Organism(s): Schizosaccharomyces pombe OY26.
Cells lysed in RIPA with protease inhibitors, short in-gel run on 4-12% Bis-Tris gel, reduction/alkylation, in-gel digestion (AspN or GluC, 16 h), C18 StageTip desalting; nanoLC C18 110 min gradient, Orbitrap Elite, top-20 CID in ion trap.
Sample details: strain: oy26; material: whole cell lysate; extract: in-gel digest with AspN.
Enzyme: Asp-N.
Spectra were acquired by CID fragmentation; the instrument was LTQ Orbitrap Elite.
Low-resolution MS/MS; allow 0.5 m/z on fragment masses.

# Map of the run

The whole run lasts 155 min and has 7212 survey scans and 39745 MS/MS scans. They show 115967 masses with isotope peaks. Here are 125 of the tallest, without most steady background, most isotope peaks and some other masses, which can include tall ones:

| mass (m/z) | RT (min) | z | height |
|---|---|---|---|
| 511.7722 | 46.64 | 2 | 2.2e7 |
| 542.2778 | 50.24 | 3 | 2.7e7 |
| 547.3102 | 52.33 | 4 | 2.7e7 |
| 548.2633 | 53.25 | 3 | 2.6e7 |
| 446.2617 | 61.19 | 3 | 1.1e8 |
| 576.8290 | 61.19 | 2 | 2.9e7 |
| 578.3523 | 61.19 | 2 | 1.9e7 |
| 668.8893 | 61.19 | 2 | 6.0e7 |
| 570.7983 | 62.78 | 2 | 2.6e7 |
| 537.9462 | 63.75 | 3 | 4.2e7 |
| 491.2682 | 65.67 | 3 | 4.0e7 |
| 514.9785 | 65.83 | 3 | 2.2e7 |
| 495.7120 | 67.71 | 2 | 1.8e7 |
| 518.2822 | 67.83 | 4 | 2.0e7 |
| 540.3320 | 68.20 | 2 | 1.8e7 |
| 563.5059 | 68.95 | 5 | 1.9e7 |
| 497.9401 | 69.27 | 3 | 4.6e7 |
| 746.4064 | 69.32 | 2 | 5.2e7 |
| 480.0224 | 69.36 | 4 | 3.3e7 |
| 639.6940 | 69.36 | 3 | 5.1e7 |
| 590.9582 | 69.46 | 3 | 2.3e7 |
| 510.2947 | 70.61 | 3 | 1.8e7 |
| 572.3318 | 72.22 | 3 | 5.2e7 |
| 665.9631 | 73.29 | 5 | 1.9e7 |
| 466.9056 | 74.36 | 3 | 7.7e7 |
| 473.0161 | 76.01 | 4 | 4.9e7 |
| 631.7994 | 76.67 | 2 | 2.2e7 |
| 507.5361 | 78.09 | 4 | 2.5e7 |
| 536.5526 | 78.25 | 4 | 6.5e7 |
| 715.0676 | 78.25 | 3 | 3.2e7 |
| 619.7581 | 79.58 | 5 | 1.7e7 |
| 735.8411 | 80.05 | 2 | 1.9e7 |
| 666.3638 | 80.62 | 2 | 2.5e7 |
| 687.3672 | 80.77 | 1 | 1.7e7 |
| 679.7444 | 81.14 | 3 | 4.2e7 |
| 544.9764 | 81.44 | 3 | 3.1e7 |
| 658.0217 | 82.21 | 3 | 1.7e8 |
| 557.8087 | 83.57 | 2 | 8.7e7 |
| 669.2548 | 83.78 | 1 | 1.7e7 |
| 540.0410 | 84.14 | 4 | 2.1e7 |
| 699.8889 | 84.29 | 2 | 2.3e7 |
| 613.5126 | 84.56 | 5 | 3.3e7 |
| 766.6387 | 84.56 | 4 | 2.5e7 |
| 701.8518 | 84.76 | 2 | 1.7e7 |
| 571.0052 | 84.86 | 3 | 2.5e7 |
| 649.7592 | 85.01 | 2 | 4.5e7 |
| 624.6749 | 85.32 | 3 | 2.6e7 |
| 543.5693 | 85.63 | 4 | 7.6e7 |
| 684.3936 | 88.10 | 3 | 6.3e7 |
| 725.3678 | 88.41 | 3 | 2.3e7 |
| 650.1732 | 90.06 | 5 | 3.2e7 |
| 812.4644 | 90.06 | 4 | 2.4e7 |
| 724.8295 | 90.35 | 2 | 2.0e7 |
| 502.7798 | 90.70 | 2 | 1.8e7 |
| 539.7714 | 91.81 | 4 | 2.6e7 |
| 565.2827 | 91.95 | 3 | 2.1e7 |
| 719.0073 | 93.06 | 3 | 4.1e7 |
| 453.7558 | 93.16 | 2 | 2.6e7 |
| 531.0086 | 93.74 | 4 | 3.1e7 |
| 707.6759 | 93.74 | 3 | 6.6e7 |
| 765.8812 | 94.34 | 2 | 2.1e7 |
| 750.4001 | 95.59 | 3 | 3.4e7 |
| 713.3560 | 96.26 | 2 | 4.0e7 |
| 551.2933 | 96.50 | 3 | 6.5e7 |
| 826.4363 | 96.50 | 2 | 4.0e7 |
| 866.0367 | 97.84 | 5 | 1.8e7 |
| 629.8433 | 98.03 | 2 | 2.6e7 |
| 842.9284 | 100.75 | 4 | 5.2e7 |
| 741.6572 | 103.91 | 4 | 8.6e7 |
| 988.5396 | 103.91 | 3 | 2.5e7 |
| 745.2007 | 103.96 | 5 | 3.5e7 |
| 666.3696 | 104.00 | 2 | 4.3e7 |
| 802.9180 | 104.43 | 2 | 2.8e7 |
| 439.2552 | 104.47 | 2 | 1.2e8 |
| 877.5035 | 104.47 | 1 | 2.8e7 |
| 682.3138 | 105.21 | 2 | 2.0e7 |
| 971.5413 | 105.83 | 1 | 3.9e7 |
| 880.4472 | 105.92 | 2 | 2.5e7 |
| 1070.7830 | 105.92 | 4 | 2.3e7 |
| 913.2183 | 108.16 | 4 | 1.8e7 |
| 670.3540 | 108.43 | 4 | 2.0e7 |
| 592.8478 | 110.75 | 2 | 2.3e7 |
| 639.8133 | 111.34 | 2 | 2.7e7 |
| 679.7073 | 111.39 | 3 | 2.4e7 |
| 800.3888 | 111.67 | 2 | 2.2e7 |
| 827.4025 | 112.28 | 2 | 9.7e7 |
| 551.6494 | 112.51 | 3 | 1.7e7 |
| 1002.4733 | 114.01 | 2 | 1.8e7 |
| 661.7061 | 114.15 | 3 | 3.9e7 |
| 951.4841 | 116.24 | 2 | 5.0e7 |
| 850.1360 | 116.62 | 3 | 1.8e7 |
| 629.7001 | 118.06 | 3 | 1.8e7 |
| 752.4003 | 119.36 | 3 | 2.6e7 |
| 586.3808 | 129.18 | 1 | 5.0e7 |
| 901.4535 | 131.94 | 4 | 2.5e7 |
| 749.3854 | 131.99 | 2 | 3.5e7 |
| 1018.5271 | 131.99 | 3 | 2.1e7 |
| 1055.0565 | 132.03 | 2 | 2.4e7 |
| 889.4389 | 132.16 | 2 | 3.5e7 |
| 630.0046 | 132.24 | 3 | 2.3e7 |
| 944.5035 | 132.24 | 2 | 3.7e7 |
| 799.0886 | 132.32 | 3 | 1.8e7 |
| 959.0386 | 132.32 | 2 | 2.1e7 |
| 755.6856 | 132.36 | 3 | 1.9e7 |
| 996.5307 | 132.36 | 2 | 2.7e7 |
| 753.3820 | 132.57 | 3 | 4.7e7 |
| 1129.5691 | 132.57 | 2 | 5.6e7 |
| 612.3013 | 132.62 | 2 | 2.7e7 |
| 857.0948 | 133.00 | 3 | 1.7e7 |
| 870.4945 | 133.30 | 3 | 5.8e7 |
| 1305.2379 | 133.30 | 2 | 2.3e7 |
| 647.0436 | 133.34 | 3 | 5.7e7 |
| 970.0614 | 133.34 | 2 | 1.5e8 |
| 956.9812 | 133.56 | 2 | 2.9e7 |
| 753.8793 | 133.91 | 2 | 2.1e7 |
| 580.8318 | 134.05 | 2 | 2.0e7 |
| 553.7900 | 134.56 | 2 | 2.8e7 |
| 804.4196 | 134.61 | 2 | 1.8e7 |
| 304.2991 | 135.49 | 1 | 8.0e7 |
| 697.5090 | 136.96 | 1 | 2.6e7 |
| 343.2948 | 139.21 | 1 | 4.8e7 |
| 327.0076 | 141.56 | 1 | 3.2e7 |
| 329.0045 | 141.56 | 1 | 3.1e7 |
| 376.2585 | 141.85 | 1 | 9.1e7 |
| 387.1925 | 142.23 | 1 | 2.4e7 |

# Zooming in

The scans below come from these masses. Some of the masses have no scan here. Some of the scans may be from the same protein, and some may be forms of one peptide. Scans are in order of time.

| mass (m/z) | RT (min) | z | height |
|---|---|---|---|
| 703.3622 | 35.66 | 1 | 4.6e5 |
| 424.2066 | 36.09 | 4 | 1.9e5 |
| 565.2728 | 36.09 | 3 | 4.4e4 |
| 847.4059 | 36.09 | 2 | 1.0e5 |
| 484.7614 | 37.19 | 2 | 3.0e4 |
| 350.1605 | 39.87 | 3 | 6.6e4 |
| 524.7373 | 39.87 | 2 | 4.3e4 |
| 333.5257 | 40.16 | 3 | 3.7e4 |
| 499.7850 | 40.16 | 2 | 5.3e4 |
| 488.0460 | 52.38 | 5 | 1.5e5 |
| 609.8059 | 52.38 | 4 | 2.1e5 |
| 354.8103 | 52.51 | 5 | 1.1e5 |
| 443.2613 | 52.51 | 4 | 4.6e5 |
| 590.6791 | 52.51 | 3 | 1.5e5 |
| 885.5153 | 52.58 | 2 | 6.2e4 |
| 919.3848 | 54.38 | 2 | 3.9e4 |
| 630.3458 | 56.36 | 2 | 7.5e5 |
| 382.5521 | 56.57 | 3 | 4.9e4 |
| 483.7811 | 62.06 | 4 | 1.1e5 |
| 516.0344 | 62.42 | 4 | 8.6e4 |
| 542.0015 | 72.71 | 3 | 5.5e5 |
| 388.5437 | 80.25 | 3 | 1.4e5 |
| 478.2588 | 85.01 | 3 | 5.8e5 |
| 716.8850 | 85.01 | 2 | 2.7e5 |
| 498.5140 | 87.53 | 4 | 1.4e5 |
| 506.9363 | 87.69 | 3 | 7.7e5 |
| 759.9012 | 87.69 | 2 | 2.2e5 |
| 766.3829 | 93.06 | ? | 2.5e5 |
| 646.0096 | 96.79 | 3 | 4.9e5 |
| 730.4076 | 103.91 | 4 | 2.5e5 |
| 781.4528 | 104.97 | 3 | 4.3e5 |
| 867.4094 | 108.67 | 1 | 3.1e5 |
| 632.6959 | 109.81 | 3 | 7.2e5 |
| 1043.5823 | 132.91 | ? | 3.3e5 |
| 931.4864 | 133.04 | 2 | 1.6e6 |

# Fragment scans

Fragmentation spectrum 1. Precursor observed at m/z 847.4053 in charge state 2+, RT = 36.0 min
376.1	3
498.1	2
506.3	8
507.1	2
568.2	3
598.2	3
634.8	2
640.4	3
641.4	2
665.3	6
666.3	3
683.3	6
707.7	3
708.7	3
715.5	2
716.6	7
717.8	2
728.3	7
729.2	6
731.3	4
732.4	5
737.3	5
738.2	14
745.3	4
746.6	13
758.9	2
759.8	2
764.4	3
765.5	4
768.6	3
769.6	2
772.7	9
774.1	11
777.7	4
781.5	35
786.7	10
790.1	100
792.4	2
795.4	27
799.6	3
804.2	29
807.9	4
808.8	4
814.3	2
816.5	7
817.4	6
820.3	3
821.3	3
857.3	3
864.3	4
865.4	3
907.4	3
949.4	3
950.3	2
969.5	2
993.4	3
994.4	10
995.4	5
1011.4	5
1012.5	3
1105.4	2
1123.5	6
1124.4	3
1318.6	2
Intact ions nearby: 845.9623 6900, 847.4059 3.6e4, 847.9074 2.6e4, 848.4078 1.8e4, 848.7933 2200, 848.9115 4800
Interpreted peaks: {"y3+": 376.1, "y6+": 745.3, "y8+": 1011.4, "y8++": 506.3, "y12++": 790.1, "b5+": 683.3, "b6+": 820.3, "b7+": 949.4, "b10+": 1318.6, "b12++": 795.4, "y6-NH3+": 728.3, "y8-H2O+": 993.4, "y8-NH3+": 994.4, "y9-NH3+": 1123.5, "b5-H2O+": 665.3, "b7+ iso1": 950.3, "y8-NH3+ iso1": 995.4, "y8+ iso1": 1012.5, "y9-NH3+ iso1": 1124.4}
Top candidate: DFYKEHENVRNRS
Conf.: secure
Source protein: ATP-dependent RNA helicase dbp2 (dbp2, P24782)

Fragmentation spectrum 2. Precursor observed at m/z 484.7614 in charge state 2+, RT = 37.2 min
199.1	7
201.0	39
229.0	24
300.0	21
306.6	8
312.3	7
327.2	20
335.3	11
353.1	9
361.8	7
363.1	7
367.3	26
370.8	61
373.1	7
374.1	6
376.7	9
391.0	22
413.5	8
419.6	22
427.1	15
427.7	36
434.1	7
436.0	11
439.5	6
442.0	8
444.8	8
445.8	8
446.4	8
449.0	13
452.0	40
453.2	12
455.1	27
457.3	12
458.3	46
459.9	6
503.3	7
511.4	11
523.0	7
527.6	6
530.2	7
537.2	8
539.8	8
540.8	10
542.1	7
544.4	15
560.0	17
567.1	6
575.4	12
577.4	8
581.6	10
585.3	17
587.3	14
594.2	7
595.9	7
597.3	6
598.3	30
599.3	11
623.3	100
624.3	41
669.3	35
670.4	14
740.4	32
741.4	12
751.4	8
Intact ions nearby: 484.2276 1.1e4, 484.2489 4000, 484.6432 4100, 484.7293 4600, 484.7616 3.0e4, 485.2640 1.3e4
Interpreted peaks: {"y5+": 598.3, "y6+": 669.3, "y6++": 335.3, "y7+": 740.4, "y7++": 370.8, "y8++": 427.7, "b2+": 229.0, "b3+": 300.0, "b5+": 458.3, "b4-H2O+": 353.1, "a2+": 201.0, "y5+ iso1": 599.3, "y6+ iso1": 670.4, "y7+ iso1": 741.4}
Top candidate: DLAASHNIK
Conf.: secure
Source protein: ATP-dependent RNA helicase dbp2 (dbp2, P24782)

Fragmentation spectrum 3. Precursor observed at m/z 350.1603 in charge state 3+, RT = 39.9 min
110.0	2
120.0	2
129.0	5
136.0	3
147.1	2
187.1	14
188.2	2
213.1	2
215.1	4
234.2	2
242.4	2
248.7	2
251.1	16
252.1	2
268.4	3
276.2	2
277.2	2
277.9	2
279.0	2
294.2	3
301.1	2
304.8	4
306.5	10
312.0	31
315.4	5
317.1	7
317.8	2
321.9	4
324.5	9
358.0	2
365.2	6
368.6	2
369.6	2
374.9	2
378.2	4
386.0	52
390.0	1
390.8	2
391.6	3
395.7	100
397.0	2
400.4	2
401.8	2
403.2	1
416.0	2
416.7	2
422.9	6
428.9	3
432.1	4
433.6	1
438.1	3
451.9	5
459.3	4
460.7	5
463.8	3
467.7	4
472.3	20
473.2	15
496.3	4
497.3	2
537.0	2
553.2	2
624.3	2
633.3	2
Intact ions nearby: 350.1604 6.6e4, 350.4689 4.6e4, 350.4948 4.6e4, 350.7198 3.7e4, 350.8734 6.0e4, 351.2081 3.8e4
Interpreted peaks: {"y2+": 294.2, "y3+": 365.2, "y4+": 496.3, "y4++": 248.7, "y5+": 633.3, "y5++": 317.1, "y6++": 386.0, "y7+++": 312.0, "b4+": 553.2, "b6++": 378.2, "a2+": 251.1, "Imm-Y": 136.0, "y4+ iso1": 497.3}
Top candidate: DYHHMAFK
Conf.: secure
Source protein: C-4 methylsterol oxidase erg25 (erg25, Q9UUH4)

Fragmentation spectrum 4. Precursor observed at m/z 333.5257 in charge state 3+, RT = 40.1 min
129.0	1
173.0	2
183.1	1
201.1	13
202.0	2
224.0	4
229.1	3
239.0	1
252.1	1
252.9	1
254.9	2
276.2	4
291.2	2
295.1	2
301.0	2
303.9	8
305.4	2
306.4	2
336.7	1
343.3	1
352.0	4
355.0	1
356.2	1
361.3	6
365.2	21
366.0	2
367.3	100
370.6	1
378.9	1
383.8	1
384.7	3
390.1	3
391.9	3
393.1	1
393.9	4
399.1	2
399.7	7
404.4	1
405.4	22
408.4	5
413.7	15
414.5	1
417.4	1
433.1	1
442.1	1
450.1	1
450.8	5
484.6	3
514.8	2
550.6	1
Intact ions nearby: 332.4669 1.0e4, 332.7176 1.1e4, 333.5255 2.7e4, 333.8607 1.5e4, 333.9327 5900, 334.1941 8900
Interpreted peaks: {"y5+++": 201.1, "y7++": 365.2, "y8++": 413.7, "y8-NH3++": 405.4}
Top candidate: DGPGANLVKK
Conf.: probable
Source protein: ATP-dependent RNA helicase dbp2 (dbp2, P24782)

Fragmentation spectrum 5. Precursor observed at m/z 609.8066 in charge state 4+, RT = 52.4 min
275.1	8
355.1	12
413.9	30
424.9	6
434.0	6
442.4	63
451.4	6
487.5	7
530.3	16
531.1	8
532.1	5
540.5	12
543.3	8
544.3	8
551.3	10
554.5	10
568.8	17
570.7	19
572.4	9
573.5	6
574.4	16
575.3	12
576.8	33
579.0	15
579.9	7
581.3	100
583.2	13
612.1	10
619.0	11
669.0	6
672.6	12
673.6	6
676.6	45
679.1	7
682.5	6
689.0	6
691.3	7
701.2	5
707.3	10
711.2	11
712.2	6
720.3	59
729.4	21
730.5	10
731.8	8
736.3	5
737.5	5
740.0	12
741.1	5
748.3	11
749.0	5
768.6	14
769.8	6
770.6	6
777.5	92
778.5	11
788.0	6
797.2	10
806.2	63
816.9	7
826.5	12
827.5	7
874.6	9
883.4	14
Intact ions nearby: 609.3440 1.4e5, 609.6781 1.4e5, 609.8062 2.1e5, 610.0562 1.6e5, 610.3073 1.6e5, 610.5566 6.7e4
Interpreted peaks: {"y2+": 275.1, "y4+": 487.5, "y6+": 672.6, "y7+": 729.4, "y8+": 826.5, "y8++": 413.9, "y9++": 442.4, "y11++": 543.3, "b9++": 530.3, "b11++": 676.6, "b12++": 720.3, "b13++": 777.5, "b14++": 806.2, "y6+ iso1": 673.6, "y7+ iso1": 730.5, "y8+ iso1": 827.5}
Top candidate: DQRGQGRNFYESDGPGANLVKK
Conf.: secure
Source protein: ATP-dependent RNA helicase dbp2 (dbp2, P24782)

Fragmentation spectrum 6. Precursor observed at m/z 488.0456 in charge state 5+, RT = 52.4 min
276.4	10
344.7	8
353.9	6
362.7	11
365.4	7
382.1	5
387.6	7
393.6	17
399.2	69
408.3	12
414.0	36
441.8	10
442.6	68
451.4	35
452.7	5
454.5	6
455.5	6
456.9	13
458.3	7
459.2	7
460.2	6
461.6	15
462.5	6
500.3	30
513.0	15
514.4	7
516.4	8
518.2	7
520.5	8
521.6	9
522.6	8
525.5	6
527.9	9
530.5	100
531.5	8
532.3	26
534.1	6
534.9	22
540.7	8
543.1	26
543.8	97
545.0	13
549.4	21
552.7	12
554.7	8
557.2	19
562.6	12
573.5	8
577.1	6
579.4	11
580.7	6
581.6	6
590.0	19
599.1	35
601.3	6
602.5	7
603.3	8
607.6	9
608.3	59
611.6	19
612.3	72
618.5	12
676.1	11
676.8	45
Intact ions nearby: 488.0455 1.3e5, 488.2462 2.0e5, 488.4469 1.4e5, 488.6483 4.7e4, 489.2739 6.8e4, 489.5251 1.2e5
Same neutral mass as scan 5, in a different charge state and at about the same time. The peaks in common include scan 5's b9++, y8++ and y11++.
Interpreted peaks: {"y5+": 601.3, "y8++": 414.0, "y11++": 543.8, "b8++": 456.9, "b9++": 530.5, "b11+++": 451.4}
Top candidate: DQRGQGRNFYESDGPGANLVKK
Conf.: secure
Source protein: ATP-dependent RNA helicase dbp2 (dbp2, P24782)

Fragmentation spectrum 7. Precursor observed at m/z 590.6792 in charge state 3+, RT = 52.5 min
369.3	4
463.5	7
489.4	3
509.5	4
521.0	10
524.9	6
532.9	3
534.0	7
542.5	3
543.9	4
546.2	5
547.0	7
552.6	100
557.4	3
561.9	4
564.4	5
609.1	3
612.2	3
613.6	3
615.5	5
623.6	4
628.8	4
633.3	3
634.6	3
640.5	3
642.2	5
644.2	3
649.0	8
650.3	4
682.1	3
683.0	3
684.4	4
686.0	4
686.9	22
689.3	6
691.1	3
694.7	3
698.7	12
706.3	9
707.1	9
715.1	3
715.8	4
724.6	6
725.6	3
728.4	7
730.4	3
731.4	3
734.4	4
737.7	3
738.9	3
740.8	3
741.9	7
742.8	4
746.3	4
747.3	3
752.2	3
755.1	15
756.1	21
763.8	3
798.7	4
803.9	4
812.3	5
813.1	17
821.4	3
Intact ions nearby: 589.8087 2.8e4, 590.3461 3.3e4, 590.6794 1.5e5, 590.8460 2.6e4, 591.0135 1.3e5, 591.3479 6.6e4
Interpreted peaks: {"y6+": 730.4, "y14+++": 552.6, "b9++": 521.0, "b12++": 706.3, "b13++": 756.1, "y13-H2O++": 755.1}
Top candidate: DKRARLGKDIEEVLK
Conf.: secure
Source protein: ATP-dependent RNA helicase dbp2 (dbp2, P24782)

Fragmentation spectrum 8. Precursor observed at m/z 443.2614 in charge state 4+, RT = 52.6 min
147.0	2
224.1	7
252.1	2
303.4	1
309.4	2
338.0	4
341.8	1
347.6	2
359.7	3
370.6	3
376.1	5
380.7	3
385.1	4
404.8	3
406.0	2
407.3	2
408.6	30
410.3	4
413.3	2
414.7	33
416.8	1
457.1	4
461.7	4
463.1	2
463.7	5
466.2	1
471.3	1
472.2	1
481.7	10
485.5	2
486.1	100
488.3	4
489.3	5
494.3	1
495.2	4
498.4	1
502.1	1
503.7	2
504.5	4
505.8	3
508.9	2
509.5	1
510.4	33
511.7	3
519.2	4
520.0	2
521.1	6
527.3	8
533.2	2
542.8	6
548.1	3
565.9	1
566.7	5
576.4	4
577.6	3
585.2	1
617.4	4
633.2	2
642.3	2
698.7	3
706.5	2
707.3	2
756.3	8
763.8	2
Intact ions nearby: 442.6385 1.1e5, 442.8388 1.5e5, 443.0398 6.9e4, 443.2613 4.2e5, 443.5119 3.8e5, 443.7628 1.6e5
Interpreted peaks: {"y4+": 488.3, "y5+": 617.4, "b12++": 706.5, "y7-H2O++ or y7-NH3++": 414.7}
Top candidate: DKRARLGKDIEEVLK
Conf.: secure
Source protein: ATP-dependent RNA helicase dbp2 (dbp2, P24782)

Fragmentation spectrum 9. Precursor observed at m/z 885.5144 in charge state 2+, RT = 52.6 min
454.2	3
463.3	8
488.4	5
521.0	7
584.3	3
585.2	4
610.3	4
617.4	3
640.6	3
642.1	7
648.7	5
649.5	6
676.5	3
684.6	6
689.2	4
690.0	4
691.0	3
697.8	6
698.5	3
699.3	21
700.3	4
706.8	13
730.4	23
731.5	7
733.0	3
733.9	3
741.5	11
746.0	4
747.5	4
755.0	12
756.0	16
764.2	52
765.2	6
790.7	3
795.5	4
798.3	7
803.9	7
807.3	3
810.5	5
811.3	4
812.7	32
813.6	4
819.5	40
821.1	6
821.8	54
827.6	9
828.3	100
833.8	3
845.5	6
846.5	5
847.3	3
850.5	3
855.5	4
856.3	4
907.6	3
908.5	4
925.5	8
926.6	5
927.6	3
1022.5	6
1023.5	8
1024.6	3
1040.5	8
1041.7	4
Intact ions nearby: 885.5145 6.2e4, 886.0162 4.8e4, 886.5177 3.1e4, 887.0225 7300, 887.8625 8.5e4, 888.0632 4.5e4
Same neutral mass as scan 7, at another charge and at about the same time. Recurring here: scan 7's b12++, b13++ and y6+.
Interpreted peaks: {"y5+": 617.4, "y6+": 730.4, "y7+": 845.5, "y13++": 764.2, "y14++": 828.3, "b8+": 925.5, "b9+": 1040.5, "b12++": 706.8, "b13++": 756.0, "b14++": 812.7, "y7-H2O+": 827.6, "y13-H2O++": 755.0, "b4-NH3+": 454.2, "b5-NH3+": 610.3, "b8-H2O+": 907.6, "b8-NH3+": 908.5, "b9-H2O+": 1022.5, "b9-NH3+": 1023.5, "y6+ iso1": 731.5, "b8+ iso1": 926.6, "b9-NH3+ iso1": 1024.6, "b9+ iso1": 1041.7}
Top candidate: DKRARLGKDIEEVLK
Conf.: secure
Source protein: ATP-dependent RNA helicase dbp2 (dbp2, P24782)

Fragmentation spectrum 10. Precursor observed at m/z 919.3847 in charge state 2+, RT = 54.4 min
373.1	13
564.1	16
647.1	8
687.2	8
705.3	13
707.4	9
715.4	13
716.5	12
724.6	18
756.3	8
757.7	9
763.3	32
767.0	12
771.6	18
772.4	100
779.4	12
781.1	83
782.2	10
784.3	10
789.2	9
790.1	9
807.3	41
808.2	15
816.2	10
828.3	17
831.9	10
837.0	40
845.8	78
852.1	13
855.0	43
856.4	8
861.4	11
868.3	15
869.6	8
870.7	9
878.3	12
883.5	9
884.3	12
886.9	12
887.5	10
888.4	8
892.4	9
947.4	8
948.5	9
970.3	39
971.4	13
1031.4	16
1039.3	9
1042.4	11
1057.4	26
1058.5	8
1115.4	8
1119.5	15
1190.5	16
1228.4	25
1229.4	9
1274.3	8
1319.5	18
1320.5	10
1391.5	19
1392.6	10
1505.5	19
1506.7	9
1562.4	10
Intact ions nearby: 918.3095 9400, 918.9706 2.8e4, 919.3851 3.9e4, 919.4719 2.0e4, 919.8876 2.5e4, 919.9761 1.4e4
Interpreted peaks: {"y7+": 781.1, "y8+": 868.3, "y9+": 1031.4, "y11+": 1274.3, "y14++": 855.0, "b4+": 564.1, "b6+": 807.3, "b7+": 970.3, "b8+": 1057.4, "b10+": 1228.4, "b11+": 1391.5, "b12+": 1505.5, "b13+": 1562.4, "b6-H2O+": 789.2, "b8-H2O+": 1039.3, "b14-H2O++": 837.0, "b14++ or y14-H2O++": 845.8, "y7+ iso1": 782.2, "b6+ iso1": 808.2, "b7+ iso1": 971.4, "b8+ iso1": 1058.5, "b10+ iso1": 1229.4, "b11+ iso1": 1392.6}
Top candidate: (ac)-SYRDNEYSGNYNGKE
Conf.: secure
Source protein: ATP-dependent RNA helicase dbp2 (dbp2, P24782)

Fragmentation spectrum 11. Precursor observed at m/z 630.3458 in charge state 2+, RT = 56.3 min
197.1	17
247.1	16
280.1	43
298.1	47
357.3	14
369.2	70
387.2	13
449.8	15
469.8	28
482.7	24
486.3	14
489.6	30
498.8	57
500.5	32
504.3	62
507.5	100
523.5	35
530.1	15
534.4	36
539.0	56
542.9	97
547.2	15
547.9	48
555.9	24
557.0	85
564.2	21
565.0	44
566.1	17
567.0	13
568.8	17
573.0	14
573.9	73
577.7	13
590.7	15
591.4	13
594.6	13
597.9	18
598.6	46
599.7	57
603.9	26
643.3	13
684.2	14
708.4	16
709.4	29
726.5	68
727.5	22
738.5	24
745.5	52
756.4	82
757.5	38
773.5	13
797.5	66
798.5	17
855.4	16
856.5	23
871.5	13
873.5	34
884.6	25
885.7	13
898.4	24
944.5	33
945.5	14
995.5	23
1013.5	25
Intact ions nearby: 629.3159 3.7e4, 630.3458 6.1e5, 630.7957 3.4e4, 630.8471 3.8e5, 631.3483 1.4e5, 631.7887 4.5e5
Interpreted peaks: {"y2+": 247.1, "y4+": 504.3, "y6+": 745.5, "y7+": 873.5, "y8+": 944.5, "y9++": 523.5, "y10++": 573.9, "b4+": 387.2, "b6+": 643.3, "b7+": 756.4, "b8+": 884.6, "b9+": 1013.5, "b9++": 507.5, "b10++": 557.0, "b2-H2O+": 197.1, "b3-H2O+": 298.1, "b4-H2O+": 369.2, "b7-H2O+": 738.5, "b9-H2O+": 995.5, "b7+ iso1": 757.5, "b8+ iso1": 885.7, "y8+ iso1": 945.5}
Top candidate: (ac)-ATTAQKIKEVE
Conf.: secure
Source protein: Uncharacterized GTP-binding protein C9.07c (SPAC9.07c, Q9UT21)

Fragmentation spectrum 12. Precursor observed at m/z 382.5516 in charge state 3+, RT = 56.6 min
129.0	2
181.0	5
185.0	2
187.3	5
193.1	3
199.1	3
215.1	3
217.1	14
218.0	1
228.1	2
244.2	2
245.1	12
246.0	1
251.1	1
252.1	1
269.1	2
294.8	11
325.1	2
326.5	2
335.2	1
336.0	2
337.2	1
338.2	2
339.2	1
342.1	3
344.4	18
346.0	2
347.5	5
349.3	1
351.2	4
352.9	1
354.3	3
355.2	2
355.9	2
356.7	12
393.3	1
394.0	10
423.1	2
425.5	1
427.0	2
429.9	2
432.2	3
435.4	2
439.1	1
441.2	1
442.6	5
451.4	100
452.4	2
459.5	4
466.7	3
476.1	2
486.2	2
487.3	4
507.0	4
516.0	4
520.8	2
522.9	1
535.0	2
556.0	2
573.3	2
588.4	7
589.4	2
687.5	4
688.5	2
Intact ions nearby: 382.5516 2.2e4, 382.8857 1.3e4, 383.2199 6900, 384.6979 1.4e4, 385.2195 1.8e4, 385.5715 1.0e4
Interpreted peaks: {"y4+": 487.3, "y5+": 588.4, "y5++": 294.8, "y6+": 687.5, "y6++": 344.4, "y7++": 394.0, "y8++": 451.4, "y9++": 516.0, "b2+": 245.1, "a2+": 217.1, "y5+ iso1": 589.4, "y6+ iso1": 688.5}
Top candidate: DEDVVTIVKK
Conf.: secure
Source protein: Uncharacterized GTP-binding protein C9.07c (SPAC9.07c, Q9UT21)

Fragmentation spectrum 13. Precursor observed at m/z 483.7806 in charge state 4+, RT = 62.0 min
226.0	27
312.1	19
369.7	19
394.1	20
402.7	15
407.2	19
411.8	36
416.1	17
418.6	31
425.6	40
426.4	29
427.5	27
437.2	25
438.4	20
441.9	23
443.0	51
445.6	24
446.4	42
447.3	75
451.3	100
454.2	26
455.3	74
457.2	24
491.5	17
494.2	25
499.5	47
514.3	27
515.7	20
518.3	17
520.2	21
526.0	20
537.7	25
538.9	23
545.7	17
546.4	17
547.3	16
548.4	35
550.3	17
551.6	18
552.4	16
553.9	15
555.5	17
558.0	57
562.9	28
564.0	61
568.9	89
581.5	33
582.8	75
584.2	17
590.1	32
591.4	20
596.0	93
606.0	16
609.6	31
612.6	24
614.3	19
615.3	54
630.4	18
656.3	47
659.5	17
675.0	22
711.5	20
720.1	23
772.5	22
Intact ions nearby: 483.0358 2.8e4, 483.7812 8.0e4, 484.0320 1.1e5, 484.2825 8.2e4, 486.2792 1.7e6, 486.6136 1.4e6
Interpreted peaks: {"y5+": 659.5, "y6+": 772.5, "y8++": 499.5, "y10++": 612.6, "y11++": 656.3, "y12++": 720.1, "y14+++": 564.0, "b4+": 494.2, "b7++": 411.8, "b11+++": 425.6}
Top candidate: DKIHQSLIPKLRQINE
Conf.: secure
Source protein: Protein mss51 (mss51, Q9UTB4)

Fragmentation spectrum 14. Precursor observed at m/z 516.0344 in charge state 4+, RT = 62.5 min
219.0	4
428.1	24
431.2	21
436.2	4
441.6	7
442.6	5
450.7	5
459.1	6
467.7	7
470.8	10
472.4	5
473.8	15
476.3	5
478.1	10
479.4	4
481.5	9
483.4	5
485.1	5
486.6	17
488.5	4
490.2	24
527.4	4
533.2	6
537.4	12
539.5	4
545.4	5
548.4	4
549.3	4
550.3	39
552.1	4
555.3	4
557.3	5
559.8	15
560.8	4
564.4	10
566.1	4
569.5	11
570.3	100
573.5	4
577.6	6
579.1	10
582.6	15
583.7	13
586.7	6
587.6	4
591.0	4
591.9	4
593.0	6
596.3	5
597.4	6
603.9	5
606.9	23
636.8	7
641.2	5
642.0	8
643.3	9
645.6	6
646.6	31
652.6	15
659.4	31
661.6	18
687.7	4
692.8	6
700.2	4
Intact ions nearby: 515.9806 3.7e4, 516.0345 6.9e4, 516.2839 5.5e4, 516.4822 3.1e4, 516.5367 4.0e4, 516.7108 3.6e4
Interpreted peaks: {"y5+": 555.3, "y11+++": 431.2, "b5+": 557.3, "y5-H2O+": 537.4, "b9-H2O++": 490.2}
Top candidate: DEALKTIPELKMHLSKAH
Conf.: probable
Source protein: DNA-directed RNA polymerase III subunit rpc1 (rpc1, O94666)

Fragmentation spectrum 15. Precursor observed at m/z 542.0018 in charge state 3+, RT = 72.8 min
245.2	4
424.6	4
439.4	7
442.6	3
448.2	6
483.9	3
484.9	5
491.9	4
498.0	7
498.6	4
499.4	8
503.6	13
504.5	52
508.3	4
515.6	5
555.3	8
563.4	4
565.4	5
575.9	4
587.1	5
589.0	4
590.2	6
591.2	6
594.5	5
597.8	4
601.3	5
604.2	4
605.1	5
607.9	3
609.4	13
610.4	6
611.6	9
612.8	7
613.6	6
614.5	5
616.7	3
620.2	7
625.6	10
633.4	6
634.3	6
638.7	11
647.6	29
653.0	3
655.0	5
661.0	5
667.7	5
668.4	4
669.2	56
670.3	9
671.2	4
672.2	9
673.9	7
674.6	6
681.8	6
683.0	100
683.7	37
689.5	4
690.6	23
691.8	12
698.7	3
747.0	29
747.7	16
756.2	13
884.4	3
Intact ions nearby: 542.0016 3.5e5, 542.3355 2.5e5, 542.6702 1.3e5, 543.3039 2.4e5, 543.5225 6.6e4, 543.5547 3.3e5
Interpreted peaks: {"y13+++": 503.6, "b11++": 647.6, "b12++": 683.0, "b13++": 747.0, "y11-H2O++": 625.6}
Top candidate: DLQRTRLILPSAKI
Conf.: secure
Source protein: Dolichyl-diphosphooligosaccharide--protein glycosyltransferase subunit 1 (ost1, Q10176)

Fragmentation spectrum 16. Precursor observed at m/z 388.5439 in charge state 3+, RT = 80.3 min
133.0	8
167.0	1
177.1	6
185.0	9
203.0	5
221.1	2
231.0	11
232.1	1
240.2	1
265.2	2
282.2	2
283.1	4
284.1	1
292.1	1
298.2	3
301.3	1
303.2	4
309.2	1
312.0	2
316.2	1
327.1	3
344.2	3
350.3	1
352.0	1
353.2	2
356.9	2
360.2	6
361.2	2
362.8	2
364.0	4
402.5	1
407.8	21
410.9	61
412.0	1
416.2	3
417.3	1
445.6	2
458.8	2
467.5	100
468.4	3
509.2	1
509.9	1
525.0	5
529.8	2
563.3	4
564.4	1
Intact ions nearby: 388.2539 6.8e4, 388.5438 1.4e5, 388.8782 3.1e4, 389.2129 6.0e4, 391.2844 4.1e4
Interpreted peaks: {"y2+": 303.2, "y3+": 416.2, "y4+": 563.3, "y5++": 360.2, "y6++": 410.9, "y7++": 467.5, "y8++": 525.0, "b2+": 231.0, "b3+": 344.2, "a2+": 203.0, "y3+ iso1": 417.3, "y4+ iso1": 564.4}
Top candidate: DDITRFLRQ
Conf.: secure
Source protein: ATP-dependent RNA helicase dbp2 (dbp2, P24782)

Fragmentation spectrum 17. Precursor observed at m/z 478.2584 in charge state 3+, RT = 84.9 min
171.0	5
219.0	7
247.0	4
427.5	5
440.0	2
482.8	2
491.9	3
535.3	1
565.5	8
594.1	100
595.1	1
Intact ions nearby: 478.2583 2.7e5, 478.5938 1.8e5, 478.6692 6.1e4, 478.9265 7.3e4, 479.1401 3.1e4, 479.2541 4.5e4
Interpreted peaks: {"y7++": 427.5, "y8++": 491.9, "y9++": 565.5, "y10++": 594.1, "b2+": 247.0, "y8-H2O++": 482.8, "a2+": 219.0}
Top candidate: DMGFEPQIRKIV
Conf.: probable
Source protein: ATP-dependent RNA helicase dbp2 (dbp2, P24782)

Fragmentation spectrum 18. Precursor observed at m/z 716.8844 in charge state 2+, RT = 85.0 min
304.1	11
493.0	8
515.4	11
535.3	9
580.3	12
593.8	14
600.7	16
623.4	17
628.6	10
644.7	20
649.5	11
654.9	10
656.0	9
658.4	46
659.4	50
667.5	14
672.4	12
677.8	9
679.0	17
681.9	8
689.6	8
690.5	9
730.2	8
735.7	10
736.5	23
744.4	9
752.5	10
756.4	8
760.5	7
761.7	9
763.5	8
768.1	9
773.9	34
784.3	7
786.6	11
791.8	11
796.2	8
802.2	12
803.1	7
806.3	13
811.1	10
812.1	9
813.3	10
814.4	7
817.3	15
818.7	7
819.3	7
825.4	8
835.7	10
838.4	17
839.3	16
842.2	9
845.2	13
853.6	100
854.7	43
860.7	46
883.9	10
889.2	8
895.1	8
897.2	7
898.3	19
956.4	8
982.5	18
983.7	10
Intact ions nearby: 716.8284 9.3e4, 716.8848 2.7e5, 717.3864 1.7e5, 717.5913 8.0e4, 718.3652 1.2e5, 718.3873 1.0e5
Interpreted peaks: {"y4+": 515.4, "y6+": 756.4, "y7+": 853.6, "y8+": 982.5, "y11++": 659.4, "b3+": 304.1, "b5+": 580.3, "b11++": 658.4, "y7+ iso1": 854.7, "y8+ iso1": 983.7}
Top candidate: DMGFEPQIRKIV
Conf.: secure
Source protein: ATP-dependent RNA helicase dbp2 (dbp2, P24782)

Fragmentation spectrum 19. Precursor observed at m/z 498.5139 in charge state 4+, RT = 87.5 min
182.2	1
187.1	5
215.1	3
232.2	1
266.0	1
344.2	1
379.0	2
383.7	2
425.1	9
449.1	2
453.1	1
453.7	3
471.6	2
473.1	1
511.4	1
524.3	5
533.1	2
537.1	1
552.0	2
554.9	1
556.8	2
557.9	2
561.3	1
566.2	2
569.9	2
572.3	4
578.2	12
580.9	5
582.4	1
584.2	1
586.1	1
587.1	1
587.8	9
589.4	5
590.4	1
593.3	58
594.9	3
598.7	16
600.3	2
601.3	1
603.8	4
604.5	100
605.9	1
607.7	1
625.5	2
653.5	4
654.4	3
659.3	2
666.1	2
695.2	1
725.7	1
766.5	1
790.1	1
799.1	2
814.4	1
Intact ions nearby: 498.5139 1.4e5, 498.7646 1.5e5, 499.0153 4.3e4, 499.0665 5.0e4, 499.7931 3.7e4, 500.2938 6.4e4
Interpreted peaks: {"y10++": 589.4, "y16+++": 593.3, "b2+": 215.1, "y3-H2O+": 425.1, "y4-H2O+": 524.3}
Top candidate: DVASRGIDVKGITHVFNY
Conf.: favoured
Source protein: ATP-dependent RNA helicase dbp2 (dbp2, P24782), if the peptide is right

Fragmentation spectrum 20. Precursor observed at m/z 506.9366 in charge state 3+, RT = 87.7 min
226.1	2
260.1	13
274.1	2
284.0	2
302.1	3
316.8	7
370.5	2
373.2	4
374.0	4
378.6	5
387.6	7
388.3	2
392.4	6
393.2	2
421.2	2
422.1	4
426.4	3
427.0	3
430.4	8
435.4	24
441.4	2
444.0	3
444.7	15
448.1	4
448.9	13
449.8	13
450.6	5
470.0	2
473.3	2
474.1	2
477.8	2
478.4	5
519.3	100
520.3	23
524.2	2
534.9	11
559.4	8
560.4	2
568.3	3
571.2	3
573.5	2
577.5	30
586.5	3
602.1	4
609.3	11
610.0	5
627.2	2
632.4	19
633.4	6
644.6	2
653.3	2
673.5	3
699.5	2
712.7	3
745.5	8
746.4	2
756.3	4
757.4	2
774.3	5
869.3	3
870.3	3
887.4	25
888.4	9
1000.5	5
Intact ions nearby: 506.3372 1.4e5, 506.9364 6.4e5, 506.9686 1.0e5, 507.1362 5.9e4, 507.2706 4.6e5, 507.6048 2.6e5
Interpreted peaks: {"y4+": 519.3, "y4++": 260.1, "y5+": 632.4, "y6+": 745.5, "y6++": 373.2, "y10++": 609.3, "b2+": 302.1, "b6+": 774.3, "b6++": 387.6, "b7+": 887.4, "b7++": 444.7, "b8+": 1000.5, "b6-H2O+": 756.3, "b7-H2O++": 435.4, "a2+": 274.1, "y4+ iso1": 520.3, "y5+ iso1": 633.4, "y6+ iso1": 746.4, "b6-H2O+ iso1": 757.4, "b7+ iso1": 888.4}
Top candidate: DWKNETLIPFQK
Conf.: secure
Source protein: ATP-dependent RNA helicase dbp2 (dbp2, P24782)

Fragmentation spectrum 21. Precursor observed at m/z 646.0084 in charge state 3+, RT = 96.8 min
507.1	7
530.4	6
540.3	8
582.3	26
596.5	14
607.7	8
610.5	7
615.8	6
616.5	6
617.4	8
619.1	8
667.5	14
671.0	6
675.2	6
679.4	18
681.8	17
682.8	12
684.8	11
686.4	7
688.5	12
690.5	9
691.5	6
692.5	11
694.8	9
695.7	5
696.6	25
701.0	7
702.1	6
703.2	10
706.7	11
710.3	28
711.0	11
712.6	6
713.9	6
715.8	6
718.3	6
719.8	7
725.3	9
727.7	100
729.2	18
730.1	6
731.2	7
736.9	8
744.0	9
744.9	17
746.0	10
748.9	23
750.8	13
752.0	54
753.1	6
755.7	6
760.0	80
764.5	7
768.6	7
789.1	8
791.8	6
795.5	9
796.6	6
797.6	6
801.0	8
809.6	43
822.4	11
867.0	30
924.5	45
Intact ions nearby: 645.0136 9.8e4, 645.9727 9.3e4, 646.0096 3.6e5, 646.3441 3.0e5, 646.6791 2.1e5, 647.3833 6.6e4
Interpreted peaks: {"b8+": 822.4, "b11++": 596.5, "b13++": 710.3, "b14++": 760.0, "b15++": 809.6, "b16++": 867.0}
Top candidate: DLAASHNIKQIVEVVDNA
Conf.: probable
Source protein: ATP-dependent RNA helicase dbp2 (dbp2, P24782)

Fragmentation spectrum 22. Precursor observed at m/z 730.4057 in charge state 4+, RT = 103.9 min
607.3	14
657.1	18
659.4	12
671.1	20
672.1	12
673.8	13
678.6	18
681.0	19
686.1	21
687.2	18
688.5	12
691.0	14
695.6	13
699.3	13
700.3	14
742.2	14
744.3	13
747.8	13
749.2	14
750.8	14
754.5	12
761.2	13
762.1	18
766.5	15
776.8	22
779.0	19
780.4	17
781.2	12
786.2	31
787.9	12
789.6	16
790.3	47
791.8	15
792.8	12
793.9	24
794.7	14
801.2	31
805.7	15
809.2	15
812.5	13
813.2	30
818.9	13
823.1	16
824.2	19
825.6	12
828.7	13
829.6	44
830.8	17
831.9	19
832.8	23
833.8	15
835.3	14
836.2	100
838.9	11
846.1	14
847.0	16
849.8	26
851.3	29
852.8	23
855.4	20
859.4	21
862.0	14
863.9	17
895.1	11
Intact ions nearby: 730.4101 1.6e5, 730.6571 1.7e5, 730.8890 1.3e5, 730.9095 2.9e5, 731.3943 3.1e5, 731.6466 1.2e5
Interpreted peaks: -
Top candidate: no confident match

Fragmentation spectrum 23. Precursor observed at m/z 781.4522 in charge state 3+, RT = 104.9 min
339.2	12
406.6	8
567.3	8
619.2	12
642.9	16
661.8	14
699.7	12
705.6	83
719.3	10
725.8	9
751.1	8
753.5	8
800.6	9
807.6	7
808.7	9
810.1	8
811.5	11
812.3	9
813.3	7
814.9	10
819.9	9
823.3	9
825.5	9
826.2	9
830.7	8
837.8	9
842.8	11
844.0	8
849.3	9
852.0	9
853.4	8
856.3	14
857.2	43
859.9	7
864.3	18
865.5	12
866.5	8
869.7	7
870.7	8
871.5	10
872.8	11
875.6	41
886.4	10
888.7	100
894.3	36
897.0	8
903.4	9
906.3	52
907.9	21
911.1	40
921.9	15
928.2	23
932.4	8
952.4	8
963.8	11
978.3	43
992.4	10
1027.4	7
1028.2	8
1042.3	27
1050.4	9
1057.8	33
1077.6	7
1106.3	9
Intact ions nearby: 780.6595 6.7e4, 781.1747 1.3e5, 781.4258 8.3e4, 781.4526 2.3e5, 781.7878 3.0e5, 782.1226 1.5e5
Interpreted peaks: {"y17++": 888.7, "y18++": 952.4, "y20++": 1057.8, "y20+++": 705.6, "b5+": 567.3, "b15++": 808.7, "b17++": 921.9, "b18++": 978.3, "b19++": 1042.3, "b20++": 1077.6, "b21++": 1106.3, "y8-NH3+": 811.5}
Top candidate: DIPLQPPVKPGESRTLLIQAGL
Conf.: probable
Source protein: Dolichyl-diphosphooligosaccharide--protein glycosyltransferase subunit 1 (ost1, Q10176)

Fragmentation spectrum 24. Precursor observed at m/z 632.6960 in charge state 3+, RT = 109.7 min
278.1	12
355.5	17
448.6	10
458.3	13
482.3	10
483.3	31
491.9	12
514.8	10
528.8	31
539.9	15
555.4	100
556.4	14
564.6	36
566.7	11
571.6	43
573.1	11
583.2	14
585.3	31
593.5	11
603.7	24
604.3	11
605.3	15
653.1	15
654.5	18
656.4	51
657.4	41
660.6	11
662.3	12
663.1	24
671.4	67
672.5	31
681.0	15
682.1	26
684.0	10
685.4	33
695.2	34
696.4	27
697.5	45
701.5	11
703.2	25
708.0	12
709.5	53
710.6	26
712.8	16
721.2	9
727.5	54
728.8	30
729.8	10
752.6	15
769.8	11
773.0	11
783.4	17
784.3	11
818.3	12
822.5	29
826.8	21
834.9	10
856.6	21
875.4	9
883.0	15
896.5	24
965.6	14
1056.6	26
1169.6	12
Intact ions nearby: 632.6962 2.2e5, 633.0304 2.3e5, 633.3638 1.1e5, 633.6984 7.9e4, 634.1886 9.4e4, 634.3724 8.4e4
Interpreted peaks: {"y4+": 458.3, "y6+": 656.4, "y7+": 727.5, "b6+": 654.5, "b7+": 783.4, "b8+": 896.5, "b9+": 1056.6, "b9++": 528.8, "b10+": 1169.6, "b10++": 585.3, "b15++": 826.8, "b16++": 883.0, "y7-H2O+": 709.5, "b5++ or y5++": 278.1, "y5+ or b5+": 555.4, "y12++ or b12++": 671.4, "y7-H2O+ iso1": 710.6, "b7+ iso1": 784.3}
Top candidate: DLIRGVEIC(cam)IATPGRLL
Conf.: secure
Source protein: ATP-dependent RNA helicase dbp2 (dbp2, P24782)

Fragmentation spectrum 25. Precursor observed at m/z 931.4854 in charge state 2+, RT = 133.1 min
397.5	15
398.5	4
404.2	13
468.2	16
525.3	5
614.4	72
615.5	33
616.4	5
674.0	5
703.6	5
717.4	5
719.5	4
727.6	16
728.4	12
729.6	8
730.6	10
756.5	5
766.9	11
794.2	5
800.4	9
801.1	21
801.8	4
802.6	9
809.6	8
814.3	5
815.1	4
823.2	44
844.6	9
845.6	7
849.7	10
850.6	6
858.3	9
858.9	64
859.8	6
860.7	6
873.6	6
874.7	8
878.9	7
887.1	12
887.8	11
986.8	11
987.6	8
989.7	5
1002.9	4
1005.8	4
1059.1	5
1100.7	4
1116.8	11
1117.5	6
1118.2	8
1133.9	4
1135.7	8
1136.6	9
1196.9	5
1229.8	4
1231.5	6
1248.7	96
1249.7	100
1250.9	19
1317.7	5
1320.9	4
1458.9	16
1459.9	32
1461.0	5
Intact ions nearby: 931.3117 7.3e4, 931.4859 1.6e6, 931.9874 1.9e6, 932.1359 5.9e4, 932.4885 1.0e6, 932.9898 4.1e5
Interpreted peaks: {"y4+": 404.2, "y6+": 614.4, "y7+": 727.6, "y8+": 874.7, "y9+": 1002.9, "y10+": 1116.8, "y11+": 1229.8, "y14++": 800.4, "b9+": 1135.7, "b10+": 1248.7, "b12+": 1458.9, "b13++": 823.2, "b14++": 858.9, "b15++": 887.1, "y6+ iso1": 615.5}
Top candidate: DFPWSLNKFLPIWAGA
Conf.: secure
Source protein: C-4 methylsterol oxidase erg25 (erg25, Q9UUH4)

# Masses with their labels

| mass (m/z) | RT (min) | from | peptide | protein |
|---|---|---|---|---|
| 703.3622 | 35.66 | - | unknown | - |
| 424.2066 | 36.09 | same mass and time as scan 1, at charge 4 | DFYKEHENVRNRS | dbp2 |
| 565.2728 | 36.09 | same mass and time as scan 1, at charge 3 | DFYKEHENVRNRS | dbp2 |
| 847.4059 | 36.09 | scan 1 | DFYKEHENVRNRS | dbp2 |
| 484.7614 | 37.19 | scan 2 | DLAASHNIK | dbp2 |
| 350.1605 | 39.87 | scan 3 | DYHHMAFK | erg25 |
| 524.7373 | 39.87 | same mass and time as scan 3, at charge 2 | DYHHMAFK | erg25 |
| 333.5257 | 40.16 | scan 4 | DGPGANLVKK | dbp2 |
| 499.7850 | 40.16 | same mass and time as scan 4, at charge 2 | DGPGANLVKK | dbp2 |
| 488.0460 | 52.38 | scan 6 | DQRGQGRNFYESDGPGANLVKK | dbp2 |
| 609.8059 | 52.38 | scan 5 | DQRGQGRNFYESDGPGANLVKK | dbp2 |
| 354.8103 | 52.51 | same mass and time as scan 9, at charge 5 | DKRARLGKDIEEVLK | dbp2 |
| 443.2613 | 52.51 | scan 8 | DKRARLGKDIEEVLK | dbp2 |
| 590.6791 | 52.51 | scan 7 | DKRARLGKDIEEVLK | dbp2 |
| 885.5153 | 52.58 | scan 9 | DKRARLGKDIEEVLK | dbp2 |
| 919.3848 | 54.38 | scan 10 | (ac)-SYRDNEYSGNYNGKE | dbp2 |
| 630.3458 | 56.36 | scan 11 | (ac)-ATTAQKIKEVE | SPAC9.07c |
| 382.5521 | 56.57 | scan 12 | DEDVVTIVKK | SPAC9.07c |
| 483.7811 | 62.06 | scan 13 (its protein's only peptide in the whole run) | DKIHQSLIPKLRQINE | mss51 (rests on one peptide) |
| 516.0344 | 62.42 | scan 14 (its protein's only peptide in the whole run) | DEALKTIPELKMHLSKAH | rpc1 (rests on one peptide) |
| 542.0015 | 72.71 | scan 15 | DLQRTRLILPSAKI | ost1 |
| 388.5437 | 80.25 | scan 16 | DDITRFLRQ | dbp2 |
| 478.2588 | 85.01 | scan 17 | DMGFEPQIRKIV | dbp2 |
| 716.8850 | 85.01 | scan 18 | DMGFEPQIRKIV | dbp2 |
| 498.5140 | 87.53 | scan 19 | DVASRGIDVKGITHVFNY (uncertain) | dbp2, if the peptide is right |
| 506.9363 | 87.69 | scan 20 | DWKNETLIPFQK | dbp2 |
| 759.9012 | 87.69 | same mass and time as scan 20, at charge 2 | DWKNETLIPFQK | dbp2 |
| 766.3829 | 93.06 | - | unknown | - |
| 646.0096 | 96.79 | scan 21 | DLAASHNIKQIVEVVDNA | dbp2 |
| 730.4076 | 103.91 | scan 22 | unknown | - |
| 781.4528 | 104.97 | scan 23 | DIPLQPPVKPGESRTLLIQAGL | ost1 |
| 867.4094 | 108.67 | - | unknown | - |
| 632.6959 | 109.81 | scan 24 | DLIRGVEIC(cam)IATPGRLL | dbp2 |
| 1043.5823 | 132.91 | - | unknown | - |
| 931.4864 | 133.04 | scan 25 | DFPWSLNKFLPIWAGA | erg25 |

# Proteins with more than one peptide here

- Scans 1, 2, 4, 5, 6, 7, 8, 9, 10, 16, 17, 18, 20, 21 and 24: 11 peptides of ATP-dependent RNA helicase dbp2 (dbp2, P24782). These scans cover residues 2-16, 51-97, 241-257, 283-294, 334-366 and 383-391 of its 550 residues. Scan 19 may belong here too.
- Scans 3 and 25: 2 peptides of C-4 methylsterol oxidase erg25 (erg25, Q9UUH4). These scans cover residues 234-249 and 253-260 of its 300 residues.
- Scans 11 and 12: 2 peptides of Uncharacterized GTP-binding protein C9.07c (SPAC9.07c, Q9UT21). These scans cover residues 2-12 and 357-366 of its 366 residues.
- Scans 15 and 23: 2 peptides of Dolichyl-diphosphooligosaccharide--protein glycosyltransferase subunit 1 (ost1, Q10176). These scans cover residues 95-116 and 150-163 of its 450 residues.